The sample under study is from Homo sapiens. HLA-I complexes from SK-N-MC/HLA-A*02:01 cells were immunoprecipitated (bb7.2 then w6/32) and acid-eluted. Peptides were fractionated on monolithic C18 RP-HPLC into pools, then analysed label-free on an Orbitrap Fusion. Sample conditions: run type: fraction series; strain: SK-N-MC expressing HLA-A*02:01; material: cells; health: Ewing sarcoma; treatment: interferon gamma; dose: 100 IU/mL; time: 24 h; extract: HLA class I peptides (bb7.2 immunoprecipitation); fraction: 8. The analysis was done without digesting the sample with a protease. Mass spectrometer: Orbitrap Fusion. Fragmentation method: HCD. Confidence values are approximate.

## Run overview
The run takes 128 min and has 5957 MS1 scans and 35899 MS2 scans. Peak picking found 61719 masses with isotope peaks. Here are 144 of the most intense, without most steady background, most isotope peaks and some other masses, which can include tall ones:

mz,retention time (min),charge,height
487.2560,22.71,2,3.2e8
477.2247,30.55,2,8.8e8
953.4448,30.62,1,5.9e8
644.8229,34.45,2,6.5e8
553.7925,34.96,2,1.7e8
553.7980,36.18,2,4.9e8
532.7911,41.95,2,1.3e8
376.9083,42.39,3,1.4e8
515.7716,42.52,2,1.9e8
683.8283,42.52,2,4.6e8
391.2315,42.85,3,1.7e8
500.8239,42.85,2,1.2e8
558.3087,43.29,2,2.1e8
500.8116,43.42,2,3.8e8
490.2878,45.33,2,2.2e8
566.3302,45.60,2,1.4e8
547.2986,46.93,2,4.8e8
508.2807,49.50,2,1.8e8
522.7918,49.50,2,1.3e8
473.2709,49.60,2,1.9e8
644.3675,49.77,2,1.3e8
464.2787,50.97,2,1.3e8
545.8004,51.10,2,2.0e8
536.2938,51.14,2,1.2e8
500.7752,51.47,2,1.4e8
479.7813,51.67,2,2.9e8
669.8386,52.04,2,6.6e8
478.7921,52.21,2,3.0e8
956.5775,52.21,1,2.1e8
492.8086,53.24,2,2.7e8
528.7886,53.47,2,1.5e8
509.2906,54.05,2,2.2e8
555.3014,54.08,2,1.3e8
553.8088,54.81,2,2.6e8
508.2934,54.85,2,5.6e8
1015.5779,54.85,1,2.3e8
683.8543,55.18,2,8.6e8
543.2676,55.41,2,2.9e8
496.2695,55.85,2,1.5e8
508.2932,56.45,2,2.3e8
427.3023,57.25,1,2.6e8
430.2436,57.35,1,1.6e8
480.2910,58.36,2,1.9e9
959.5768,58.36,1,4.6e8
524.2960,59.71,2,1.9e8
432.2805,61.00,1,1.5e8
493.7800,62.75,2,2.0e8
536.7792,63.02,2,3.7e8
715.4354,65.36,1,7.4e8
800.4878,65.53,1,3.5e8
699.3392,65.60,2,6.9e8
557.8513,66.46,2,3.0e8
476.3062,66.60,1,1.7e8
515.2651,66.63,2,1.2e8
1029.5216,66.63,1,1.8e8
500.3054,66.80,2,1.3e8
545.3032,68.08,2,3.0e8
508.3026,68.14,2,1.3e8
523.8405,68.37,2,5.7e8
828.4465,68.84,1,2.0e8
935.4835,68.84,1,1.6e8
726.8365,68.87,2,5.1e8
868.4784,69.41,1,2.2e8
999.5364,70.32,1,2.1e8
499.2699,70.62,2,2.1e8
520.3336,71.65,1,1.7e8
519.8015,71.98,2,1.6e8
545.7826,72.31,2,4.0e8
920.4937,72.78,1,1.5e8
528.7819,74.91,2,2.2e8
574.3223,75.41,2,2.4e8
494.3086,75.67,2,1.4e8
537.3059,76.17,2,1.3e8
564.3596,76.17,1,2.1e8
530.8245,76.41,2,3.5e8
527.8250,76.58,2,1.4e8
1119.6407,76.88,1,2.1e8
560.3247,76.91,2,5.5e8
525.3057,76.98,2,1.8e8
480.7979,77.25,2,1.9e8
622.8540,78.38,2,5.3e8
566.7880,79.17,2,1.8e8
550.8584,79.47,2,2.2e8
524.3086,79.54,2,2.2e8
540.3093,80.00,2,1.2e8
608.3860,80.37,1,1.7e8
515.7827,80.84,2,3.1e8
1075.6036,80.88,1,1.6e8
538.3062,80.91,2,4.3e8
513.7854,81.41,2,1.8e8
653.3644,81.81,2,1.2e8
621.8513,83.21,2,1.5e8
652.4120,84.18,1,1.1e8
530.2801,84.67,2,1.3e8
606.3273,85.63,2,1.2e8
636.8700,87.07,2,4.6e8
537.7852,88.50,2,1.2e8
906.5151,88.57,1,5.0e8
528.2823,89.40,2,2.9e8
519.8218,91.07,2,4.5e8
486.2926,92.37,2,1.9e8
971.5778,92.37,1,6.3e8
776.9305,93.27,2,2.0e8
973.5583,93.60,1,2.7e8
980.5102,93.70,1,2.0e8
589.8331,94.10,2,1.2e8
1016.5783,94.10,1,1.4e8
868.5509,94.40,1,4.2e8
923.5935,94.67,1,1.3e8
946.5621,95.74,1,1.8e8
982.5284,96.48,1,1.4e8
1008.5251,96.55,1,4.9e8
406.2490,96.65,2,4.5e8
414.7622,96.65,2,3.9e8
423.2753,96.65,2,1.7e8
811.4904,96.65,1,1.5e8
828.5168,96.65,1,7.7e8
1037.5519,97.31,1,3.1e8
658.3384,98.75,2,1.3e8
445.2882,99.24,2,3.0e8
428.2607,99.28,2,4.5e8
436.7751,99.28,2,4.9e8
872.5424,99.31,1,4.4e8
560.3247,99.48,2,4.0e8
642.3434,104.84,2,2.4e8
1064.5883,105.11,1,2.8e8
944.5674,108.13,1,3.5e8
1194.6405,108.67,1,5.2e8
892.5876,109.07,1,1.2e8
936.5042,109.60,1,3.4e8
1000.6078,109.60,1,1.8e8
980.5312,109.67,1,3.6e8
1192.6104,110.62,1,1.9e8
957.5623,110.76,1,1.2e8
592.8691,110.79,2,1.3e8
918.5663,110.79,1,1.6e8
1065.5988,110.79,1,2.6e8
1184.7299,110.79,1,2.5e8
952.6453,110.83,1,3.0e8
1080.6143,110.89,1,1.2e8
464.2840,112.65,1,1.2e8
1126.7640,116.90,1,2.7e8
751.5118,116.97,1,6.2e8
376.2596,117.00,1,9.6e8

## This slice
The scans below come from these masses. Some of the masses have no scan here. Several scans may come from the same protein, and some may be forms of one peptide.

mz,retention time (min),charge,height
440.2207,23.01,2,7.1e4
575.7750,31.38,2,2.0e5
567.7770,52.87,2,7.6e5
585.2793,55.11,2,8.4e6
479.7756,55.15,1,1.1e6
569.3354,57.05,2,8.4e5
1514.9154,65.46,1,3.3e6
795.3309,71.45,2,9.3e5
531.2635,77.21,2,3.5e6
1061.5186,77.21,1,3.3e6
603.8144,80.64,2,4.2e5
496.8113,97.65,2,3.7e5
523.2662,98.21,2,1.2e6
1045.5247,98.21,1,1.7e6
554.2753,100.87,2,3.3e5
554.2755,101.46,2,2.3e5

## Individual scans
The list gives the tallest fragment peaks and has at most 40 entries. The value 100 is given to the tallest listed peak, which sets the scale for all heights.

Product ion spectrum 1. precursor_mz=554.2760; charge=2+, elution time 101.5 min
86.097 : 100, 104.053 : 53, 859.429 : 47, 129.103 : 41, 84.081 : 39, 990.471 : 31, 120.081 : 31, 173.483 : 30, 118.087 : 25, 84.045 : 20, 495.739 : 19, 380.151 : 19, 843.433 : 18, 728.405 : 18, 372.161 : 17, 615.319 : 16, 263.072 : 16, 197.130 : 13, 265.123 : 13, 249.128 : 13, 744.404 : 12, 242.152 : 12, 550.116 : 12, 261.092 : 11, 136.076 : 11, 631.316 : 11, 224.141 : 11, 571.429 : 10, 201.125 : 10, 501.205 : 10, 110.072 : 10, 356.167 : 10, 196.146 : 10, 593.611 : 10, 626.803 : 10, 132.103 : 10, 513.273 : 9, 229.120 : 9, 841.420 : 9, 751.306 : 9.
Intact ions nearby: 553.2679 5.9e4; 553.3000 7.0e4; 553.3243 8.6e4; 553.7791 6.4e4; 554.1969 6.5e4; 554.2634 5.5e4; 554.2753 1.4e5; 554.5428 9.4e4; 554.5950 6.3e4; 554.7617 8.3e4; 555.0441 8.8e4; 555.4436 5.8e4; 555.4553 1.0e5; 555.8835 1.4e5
Interpretation: QLM[+15.9949]ELLDMV
Confidence in the match: 95%
Alternatives: nothing close
Source protein: FIGNL1-interacting regulator of recombination and mitosis (FIRRM, Q9NSG2)
Identified fragments: 84.045 Imm-E-H2O | 86.097 Imm-L/I | 104.053 Imm-M | 118.087 y(1) | 201.125 internal LD-CO | 224.141 b(2)-H2O | 229.120 internal LD | 242.152 b(2) | 249.128 y(2) | 372.161 b(3)-NH3 | 501.205 b(4)-NH3 | 631.316 b(5) | 744.404 b(6) | 841.420 b(7)-H2O | 859.429 b(7) | 990.471 b(8)

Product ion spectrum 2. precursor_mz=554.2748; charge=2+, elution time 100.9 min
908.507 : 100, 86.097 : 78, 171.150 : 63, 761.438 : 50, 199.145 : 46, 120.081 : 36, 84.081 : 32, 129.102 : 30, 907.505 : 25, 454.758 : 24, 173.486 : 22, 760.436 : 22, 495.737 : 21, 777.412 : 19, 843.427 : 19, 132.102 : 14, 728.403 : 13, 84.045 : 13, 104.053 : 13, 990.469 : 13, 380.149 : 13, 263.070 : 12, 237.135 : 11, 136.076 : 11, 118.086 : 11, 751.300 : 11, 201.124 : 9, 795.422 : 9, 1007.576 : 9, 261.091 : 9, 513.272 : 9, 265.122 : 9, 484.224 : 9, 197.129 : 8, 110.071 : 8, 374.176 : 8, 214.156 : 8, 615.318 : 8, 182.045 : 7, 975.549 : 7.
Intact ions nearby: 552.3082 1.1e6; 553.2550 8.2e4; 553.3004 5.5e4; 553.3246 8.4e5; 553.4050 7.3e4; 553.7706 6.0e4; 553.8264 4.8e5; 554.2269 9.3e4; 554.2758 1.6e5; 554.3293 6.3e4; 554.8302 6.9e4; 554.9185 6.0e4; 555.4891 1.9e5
Interpretation: LMEQIDIM[+15.9949]V
Confidence in the match: 40%
Alternatives: QLMELLDM[+15.9949]V 35%; another sequence or form 25%
The evidence is split between these peptides.
Identified fragments under the best match: 84.045 Imm-E-H2O | 86.097 Imm-L/I | 104.053 Imm-M | 118.086 y(1) | 201.124 y(2)-CH4SO | 265.122 y(2) | 374.176 b(3) | 484.224 b(4)-H2O | 615.318 b(5) | 843.427 b(7) | 990.469 b(8)

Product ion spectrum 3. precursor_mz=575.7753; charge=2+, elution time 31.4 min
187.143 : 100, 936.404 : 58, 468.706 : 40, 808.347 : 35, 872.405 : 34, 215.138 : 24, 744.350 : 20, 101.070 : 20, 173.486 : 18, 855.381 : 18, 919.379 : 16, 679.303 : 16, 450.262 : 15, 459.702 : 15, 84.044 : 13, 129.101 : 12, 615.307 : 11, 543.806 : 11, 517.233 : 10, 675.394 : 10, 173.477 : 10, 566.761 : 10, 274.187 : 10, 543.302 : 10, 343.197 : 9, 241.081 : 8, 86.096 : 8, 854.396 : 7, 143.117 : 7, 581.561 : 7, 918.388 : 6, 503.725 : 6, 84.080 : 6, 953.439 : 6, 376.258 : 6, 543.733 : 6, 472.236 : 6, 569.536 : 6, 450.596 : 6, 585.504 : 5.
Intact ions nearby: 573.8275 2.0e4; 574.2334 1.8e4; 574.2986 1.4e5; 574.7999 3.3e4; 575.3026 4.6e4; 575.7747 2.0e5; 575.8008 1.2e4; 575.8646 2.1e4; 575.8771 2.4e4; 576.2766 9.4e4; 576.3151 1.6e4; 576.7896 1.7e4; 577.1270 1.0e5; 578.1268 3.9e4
Interpretation: TLQEEM[+15.9949]ERV
Confidence in the match: 99%
Alternatives: nothing close
Source protein: Protein RUFY3 (RUFY3, Q7L099)
Identified fragments: 84.044 Imm-E-H2O | 86.096 Imm-L/I | 101.070 Imm-Q | 187.143 a(2) | 215.138 b(2) | 274.187 y(2) | 343.197 b(3) | 459.702 y(7)-H2O++ | 468.706 y(7)++ | 472.236 b(4) | 517.233 b(8)++ | 566.761 precursor-H2O++ | 615.307 y(5)-CH4SO | 679.303 y(5) | 744.350 y(6)-CH4SO | 808.347 y(6) | 872.405 y(7)-CH4SO | 918.388 y(7)-H2O | 919.379 y(7)-NH3 | 936.404 y(7)

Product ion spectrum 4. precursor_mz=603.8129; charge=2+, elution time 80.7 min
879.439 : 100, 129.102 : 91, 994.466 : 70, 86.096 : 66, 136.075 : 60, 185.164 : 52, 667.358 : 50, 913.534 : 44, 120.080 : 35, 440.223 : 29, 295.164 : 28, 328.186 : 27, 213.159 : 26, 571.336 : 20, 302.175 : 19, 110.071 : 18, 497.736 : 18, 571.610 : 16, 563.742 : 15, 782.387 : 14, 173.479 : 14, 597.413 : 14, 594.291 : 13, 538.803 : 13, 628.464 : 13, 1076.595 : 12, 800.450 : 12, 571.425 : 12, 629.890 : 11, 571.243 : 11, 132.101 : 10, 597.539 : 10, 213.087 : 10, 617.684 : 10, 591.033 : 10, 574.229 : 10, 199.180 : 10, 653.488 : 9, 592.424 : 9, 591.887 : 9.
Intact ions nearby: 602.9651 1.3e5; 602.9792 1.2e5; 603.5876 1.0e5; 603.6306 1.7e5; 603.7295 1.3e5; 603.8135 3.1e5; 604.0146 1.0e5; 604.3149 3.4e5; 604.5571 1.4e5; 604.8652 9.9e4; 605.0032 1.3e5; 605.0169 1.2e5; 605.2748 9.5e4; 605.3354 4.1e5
Interpretation: VLDPDLRMTF
Confidence in the match: 90%
Alternatives: nothing close
Source protein: Protein SDA1 homolog (SDAD1, Q9NVU7)
Identified fragments: 86.096 Imm-L/I | 120.080 Imm-F | 185.164 a(2) | 213.087 internal DP | 213.159 b(2) | 328.186 b(3) | 440.223 y(7)++ | 497.736 y(8)++ | 667.358 y(5) | 782.387 y(6) | 879.439 y(7) | 994.466 y(8)

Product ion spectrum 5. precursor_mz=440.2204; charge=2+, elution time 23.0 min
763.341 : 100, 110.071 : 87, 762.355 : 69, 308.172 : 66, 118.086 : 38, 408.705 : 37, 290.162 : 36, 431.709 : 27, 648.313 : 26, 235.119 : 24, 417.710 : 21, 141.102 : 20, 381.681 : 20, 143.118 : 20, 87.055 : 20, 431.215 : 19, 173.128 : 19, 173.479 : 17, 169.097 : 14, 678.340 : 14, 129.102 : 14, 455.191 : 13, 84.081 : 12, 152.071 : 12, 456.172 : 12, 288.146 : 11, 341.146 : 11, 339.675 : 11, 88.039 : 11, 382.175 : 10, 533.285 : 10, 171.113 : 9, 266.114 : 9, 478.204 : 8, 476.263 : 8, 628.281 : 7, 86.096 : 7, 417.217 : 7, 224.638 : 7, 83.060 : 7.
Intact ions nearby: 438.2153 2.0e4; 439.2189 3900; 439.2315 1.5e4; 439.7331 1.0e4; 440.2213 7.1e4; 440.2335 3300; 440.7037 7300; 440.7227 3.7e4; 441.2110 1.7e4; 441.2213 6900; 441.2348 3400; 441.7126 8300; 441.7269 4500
Interpretation: AVHPAGDNV
Confidence in the match: 99%
Alternatives: nothing close
Source protein: Ribosome biogenesis protein BOP1 (BOP1, Q14137)
Identified fragments: 87.055 Imm-N | 88.039 Imm-D | 110.071 Imm-H | 118.086 y(1) | 141.102 internal PA-CO | 143.118 a(2) | 169.097 internal PA | 171.113 b(2) | 235.119 internal HP | 290.162 b(3)-H2O | 308.172 b(3) | 341.146 internal PAGD | 381.681 b(8)++ | 431.215 precursor-H2O++ | 431.709 precursor-NH3++ | 455.191 internal PAGDN | 476.263 b(5) | 533.285 b(6) | 648.313 b(7) | 762.355 b(8)

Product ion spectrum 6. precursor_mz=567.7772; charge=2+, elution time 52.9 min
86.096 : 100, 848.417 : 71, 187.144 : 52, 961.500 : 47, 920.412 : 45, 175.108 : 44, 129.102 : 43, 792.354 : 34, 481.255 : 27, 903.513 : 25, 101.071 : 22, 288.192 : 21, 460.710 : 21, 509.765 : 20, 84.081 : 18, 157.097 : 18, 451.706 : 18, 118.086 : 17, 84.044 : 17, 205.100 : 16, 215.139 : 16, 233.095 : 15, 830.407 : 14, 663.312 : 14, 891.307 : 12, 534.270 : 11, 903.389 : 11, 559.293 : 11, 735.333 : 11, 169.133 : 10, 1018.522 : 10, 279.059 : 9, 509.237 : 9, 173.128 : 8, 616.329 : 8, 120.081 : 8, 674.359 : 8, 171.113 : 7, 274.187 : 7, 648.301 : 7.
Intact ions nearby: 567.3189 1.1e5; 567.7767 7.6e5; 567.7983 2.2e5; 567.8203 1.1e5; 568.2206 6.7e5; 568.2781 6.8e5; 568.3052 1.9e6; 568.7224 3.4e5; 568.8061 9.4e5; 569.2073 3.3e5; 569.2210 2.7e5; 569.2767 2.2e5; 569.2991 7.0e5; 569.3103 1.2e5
Relative to scan 3, the neutral mass is about 16.00 Da lighter. The peaks in common include that scan's b(2) and y(2). Shifted by that mass, divided by the ion's charge: that scan's b(8)++ to 509.237, y(5) to 663.312, y(6) to 792.354, y(7) to 920.412, y(7)++ to 460.710.
Interpretation: TLQEEMERV
Confidence in the match: 99%
Alternatives: nothing close
Source protein: Protein RUFY3 (RUFY3, Q7L099)
Identified fragments: 84.044 Imm-E-H2O | 86.096 Imm-L/I | 101.071 Imm-Q | 118.086 y(1) | 187.144 a(2) | 215.139 b(2) | 274.187 y(2) | 451.706 y(7)-H2O++ | 460.710 y(7)++ | 509.237 b(8)++ | 534.270 y(4) | 663.312 y(5) | 792.354 y(6) | 903.389 y(7)-NH3 | 920.412 y(7)
Probable co-eluting peptide: TMAKESSIIGV (2+), giving 175.108 y(2) | 233.095 b(2) | 288.192 y(3) | 648.301 b(6) | 735.333 b(7) | 848.417 b(8) | 903.513 y(9) | 961.500 b(9) | 1018.522 b(10)

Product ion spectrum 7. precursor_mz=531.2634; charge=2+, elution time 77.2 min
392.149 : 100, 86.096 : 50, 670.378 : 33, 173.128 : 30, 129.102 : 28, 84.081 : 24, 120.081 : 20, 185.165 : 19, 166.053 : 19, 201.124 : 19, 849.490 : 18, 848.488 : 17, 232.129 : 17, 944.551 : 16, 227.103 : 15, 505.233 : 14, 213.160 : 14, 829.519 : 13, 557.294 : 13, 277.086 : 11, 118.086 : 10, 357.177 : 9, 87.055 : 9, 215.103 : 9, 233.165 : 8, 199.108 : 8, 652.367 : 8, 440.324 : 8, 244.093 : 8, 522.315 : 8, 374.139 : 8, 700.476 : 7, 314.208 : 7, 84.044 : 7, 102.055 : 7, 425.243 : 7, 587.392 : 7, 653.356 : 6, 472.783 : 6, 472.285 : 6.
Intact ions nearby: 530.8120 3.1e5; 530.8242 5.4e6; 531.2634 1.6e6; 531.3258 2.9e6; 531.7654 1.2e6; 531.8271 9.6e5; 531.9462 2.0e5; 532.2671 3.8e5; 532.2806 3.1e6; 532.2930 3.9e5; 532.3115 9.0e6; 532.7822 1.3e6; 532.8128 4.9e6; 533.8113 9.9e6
Interpretation: SLLDQIPEM[+15.9949]
Confidence in the match: 99%
Alternatives: nothing close
Source protein: Protein transport protein Sec24C (SEC24C, P53992)
Identified fragments: 84.044 Imm-E-H2O | 86.096 Imm-L/I | 102.055 Imm-E | 166.053 y(1) | 173.128 a(2) | 199.108 internal PE-CO | 201.124 b(2) | 227.103 internal PE | 244.093 internal DQ | 277.086 y(2)-H2O | 314.208 b(3) | 357.177 internal LDQ | 374.139 y(3)-H2O | 392.149 y(3) | 505.233 y(4) | 557.294 b(5) | 652.367 b(6)-H2O | 653.356 b(6)-NH3 | 670.378 b(6)
Probable co-eluting peptide: VLKVFLENV (2+), giving 118.086 y(1) | 213.160 b(2) | 232.129 y(2) | 440.324 b(4) | 587.392 b(5) | 700.476 b(6) | 829.519 b(7) | 848.488 y(7)

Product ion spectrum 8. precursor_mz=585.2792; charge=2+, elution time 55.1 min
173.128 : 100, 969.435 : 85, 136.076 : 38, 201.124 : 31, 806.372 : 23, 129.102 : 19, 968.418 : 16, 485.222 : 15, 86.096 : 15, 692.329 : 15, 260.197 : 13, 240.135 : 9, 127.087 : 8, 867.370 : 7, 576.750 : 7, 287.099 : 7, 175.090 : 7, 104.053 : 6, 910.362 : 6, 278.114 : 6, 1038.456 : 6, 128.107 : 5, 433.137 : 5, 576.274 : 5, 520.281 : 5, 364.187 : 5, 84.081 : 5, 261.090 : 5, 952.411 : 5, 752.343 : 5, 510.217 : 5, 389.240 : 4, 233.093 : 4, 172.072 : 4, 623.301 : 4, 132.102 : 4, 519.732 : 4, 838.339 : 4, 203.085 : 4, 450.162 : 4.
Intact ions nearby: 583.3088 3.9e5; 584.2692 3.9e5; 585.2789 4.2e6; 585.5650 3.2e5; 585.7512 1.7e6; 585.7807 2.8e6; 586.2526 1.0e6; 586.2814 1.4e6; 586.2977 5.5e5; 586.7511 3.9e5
Interpretation: SIYNGDMEKI
Confidence in the match: 99%
Alternatives: nothing close
Source protein: BCL2/adenovirus E1B 19 kDa protein-interacting protein 3 (BNIP3, Q12983)
Identified fragments: 84.081 Imm-K-NH3 | 86.096 Imm-L/I | 104.053 Imm-M | 132.102 y(1) | 136.076 Imm-Y | 172.072 internal NG | 173.128 a(2) | 201.124 b(2) | 260.197 y(2) | 261.090 internal ME | 278.114 internal YN | 287.099 internal NGD | 364.187 b(3) | 389.240 y(3) | 433.137 internal GDME | 450.162 internal YNGD | 485.222 y(8)++ | 519.732 b(9)++ | 520.281 y(4) | 576.274 precursor-H2O++ | 692.329 y(6) | 806.372 y(7) | 910.362 b(8) | 952.411 y(8)-NH3 | 969.435 y(8) | 1038.456 b(9)

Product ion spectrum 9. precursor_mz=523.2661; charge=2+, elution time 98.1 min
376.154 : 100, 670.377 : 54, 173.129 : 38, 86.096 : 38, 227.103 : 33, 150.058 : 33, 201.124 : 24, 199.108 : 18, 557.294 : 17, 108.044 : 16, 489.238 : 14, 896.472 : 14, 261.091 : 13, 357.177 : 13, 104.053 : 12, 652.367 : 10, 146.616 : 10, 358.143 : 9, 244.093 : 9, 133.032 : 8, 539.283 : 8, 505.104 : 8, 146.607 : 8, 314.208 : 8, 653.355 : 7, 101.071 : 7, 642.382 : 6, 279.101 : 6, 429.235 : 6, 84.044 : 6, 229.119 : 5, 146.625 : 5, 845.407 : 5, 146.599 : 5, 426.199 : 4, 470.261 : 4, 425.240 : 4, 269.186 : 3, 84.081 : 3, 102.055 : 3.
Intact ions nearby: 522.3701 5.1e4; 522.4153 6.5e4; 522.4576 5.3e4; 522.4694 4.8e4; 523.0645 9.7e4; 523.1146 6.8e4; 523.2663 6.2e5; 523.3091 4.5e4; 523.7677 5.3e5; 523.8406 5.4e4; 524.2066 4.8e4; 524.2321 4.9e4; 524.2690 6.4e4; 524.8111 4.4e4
Against scan 7, this peptide measures about 15.99 Da lighter. The peaks in common include scan 7's b(2), b(3), b(5) and b(6). Moved by the same mass: scan 7's y(1) to 150.058, y(3) to 376.154, y(4) to 489.238.
Interpretation: SLLDQIPEM
Confidence in the match: 99%
Alternatives: nothing close
Source protein: Protein transport protein Sec24C (SEC24C, P53992)
Identified fragments: 84.044 Imm-E-H2O | 86.096 Imm-L/I | 101.071 Imm-Q | 102.055 Imm-E | 104.053 Imm-M | 150.058 y(1) | 173.129 a(2) | 199.108 internal PE-CO | 201.124 b(2) | 227.103 internal PE | 229.119 internal LD | 244.093 internal DQ | 261.091 y(2)-H2O | 279.101 y(2) | 314.208 b(3) | 357.177 internal LDQ | 358.143 y(3)-H2O | 376.154 y(3) | 429.235 b(4) | 470.261 internal LLDQ | 489.238 y(4) | 539.283 b(5)-H2O | 557.294 b(5) | 642.382 a(6) | 652.367 b(6)-H2O | 653.355 b(6)-NH3 | 670.377 b(6) | 845.407 y(7) | 896.472 b(8)

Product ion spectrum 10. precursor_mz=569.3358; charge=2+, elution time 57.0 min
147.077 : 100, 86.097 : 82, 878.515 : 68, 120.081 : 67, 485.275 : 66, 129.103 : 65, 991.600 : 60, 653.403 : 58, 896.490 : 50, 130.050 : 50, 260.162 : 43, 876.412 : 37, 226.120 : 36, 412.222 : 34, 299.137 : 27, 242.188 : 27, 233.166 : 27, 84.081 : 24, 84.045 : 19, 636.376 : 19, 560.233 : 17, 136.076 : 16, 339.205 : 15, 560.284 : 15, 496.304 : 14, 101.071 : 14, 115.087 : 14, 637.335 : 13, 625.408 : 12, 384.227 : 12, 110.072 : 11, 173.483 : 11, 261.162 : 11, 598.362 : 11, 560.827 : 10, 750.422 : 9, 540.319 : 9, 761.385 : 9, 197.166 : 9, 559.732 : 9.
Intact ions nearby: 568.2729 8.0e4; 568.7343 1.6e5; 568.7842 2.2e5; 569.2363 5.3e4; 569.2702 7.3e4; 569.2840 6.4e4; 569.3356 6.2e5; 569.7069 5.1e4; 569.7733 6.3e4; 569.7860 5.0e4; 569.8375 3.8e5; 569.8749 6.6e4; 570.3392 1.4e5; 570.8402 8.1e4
Interpretation: KLPSNLPQLQ
Confidence in the match: 99%
Alternatives: nothing close
Source protein: Protein SDA1 homolog (SDAD1, Q9NVU7)
Identified fragments: 84.045 Imm-Q-NH3 | 84.081 Imm-K-NH3 | 86.097 Imm-L/I | 101.071 Imm-Q | 130.050 y(1)-NH3 | 147.077 y(1) | 226.120 internal PQ | 242.188 b(2) | 260.162 y(2) | 299.137 internal PSN | 339.205 internal LPQ | 412.222 internal LPSN | 485.275 y(4) | 496.304 b(9)++ | 540.319 b(5) | 560.827 precursor-NH3++ | 598.362 y(5) | 625.408 a(6) | 636.376 b(6)-NH3 | 637.335 internal PSNLPQ | 653.403 b(6) | 878.515 b(8) | 896.490 y(8) | 991.600 b(9)

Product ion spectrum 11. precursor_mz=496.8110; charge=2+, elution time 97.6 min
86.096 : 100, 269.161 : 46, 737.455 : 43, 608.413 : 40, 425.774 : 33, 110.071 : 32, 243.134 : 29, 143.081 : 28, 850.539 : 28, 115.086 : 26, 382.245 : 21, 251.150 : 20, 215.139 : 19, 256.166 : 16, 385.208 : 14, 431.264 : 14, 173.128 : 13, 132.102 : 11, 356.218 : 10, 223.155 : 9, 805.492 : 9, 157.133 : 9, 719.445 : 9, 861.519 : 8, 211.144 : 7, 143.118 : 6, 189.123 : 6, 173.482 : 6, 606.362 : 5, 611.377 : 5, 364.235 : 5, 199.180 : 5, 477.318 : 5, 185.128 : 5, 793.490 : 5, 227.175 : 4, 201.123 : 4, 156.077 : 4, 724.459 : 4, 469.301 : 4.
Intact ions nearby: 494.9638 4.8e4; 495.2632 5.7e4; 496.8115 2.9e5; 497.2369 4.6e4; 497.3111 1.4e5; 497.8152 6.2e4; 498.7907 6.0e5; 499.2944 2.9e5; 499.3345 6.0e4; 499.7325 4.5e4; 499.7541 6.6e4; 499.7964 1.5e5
Interpretation: AALELILHL
Confidence in the match: 99%
Alternatives: nothing close
Source protein: Phosphoinositide 3-kinase regulatory subunit 4 (PIK3R4, Q99570)
Identified fragments: 86.096 Imm-L/I | 110.071 Imm-H | 115.086 a(2) | 132.102 y(1) | 143.081 b(2) | 157.133 internal AL-CO | 185.128 internal AL | 199.180 internal LI-CO | 215.139 internal LE-CO | 227.175 internal LI | 243.134 internal LE | 251.150 y(2)-H2O | 256.166 b(3) | 269.161 y(2) | 356.218 internal LEL | 364.235 y(3)-H2O | 382.245 y(3) | 385.208 b(4) | 425.774 y(7)++ | 431.264 b(8)++ | 469.301 internal LELI | 477.318 y(4)-H2O | 608.413 y(5) | 611.377 b(6) | 719.445 y(6)-H2O | 724.459 b(7) | 737.455 y(6) | 850.539 y(7) | 861.519 b(8)

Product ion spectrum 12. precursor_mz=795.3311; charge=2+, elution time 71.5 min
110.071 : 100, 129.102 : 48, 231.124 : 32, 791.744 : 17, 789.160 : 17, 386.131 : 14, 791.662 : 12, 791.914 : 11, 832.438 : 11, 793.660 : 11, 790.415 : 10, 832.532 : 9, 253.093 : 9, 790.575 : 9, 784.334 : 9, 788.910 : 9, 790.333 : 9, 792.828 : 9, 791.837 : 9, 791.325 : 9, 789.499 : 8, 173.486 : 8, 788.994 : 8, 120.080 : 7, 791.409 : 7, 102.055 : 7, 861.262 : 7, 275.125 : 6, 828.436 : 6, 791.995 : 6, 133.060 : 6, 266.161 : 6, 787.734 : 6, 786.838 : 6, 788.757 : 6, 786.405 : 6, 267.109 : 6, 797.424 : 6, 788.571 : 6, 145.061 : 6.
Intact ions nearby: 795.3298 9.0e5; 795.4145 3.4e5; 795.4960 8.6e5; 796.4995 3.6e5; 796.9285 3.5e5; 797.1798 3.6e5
Interpretation: no peptide assigned

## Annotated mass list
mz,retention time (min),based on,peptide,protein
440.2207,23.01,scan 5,AVHPAGDNV,BOP1
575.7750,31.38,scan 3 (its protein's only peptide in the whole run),TLQEEM[+15.9949]ERV,RUFY3 (rests on one peptide)
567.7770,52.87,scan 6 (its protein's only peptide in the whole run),TLQEEMERV,RUFY3 (rests on one peptide)
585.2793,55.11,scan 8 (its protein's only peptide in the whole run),SIYNGDMEKI,BNIP3 (rests on one peptide)
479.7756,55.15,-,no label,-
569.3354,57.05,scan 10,KLPSNLPQLQ,SDAD1
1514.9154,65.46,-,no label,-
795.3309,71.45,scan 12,no label,-
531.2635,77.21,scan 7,SLLDQIPEM[+15.9949],SEC24C
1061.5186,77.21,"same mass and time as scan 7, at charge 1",SLLDQIPEM[+15.9949],SEC24C
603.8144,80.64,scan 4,VLDPDLRMTF,SDAD1
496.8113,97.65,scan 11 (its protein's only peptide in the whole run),AALELILHL,PIK3R4 (rests on one peptide)
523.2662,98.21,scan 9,SLLDQIPEM,SEC24C
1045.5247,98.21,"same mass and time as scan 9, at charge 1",SLLDQIPEM,SEC24C
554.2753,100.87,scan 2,LMEQIDIM[+15.9949]V (only a guess),-
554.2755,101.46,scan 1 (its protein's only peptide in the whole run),QLM[+15.9949]ELLDMV,FIRRM (rests on one peptide)

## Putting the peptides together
- Scans 4 and 10: 2 peptides of Protein SDA1 homolog (SDAD1, Q9NVU7). These scans cover residues 8-17 and 91-100 of its 687 residues.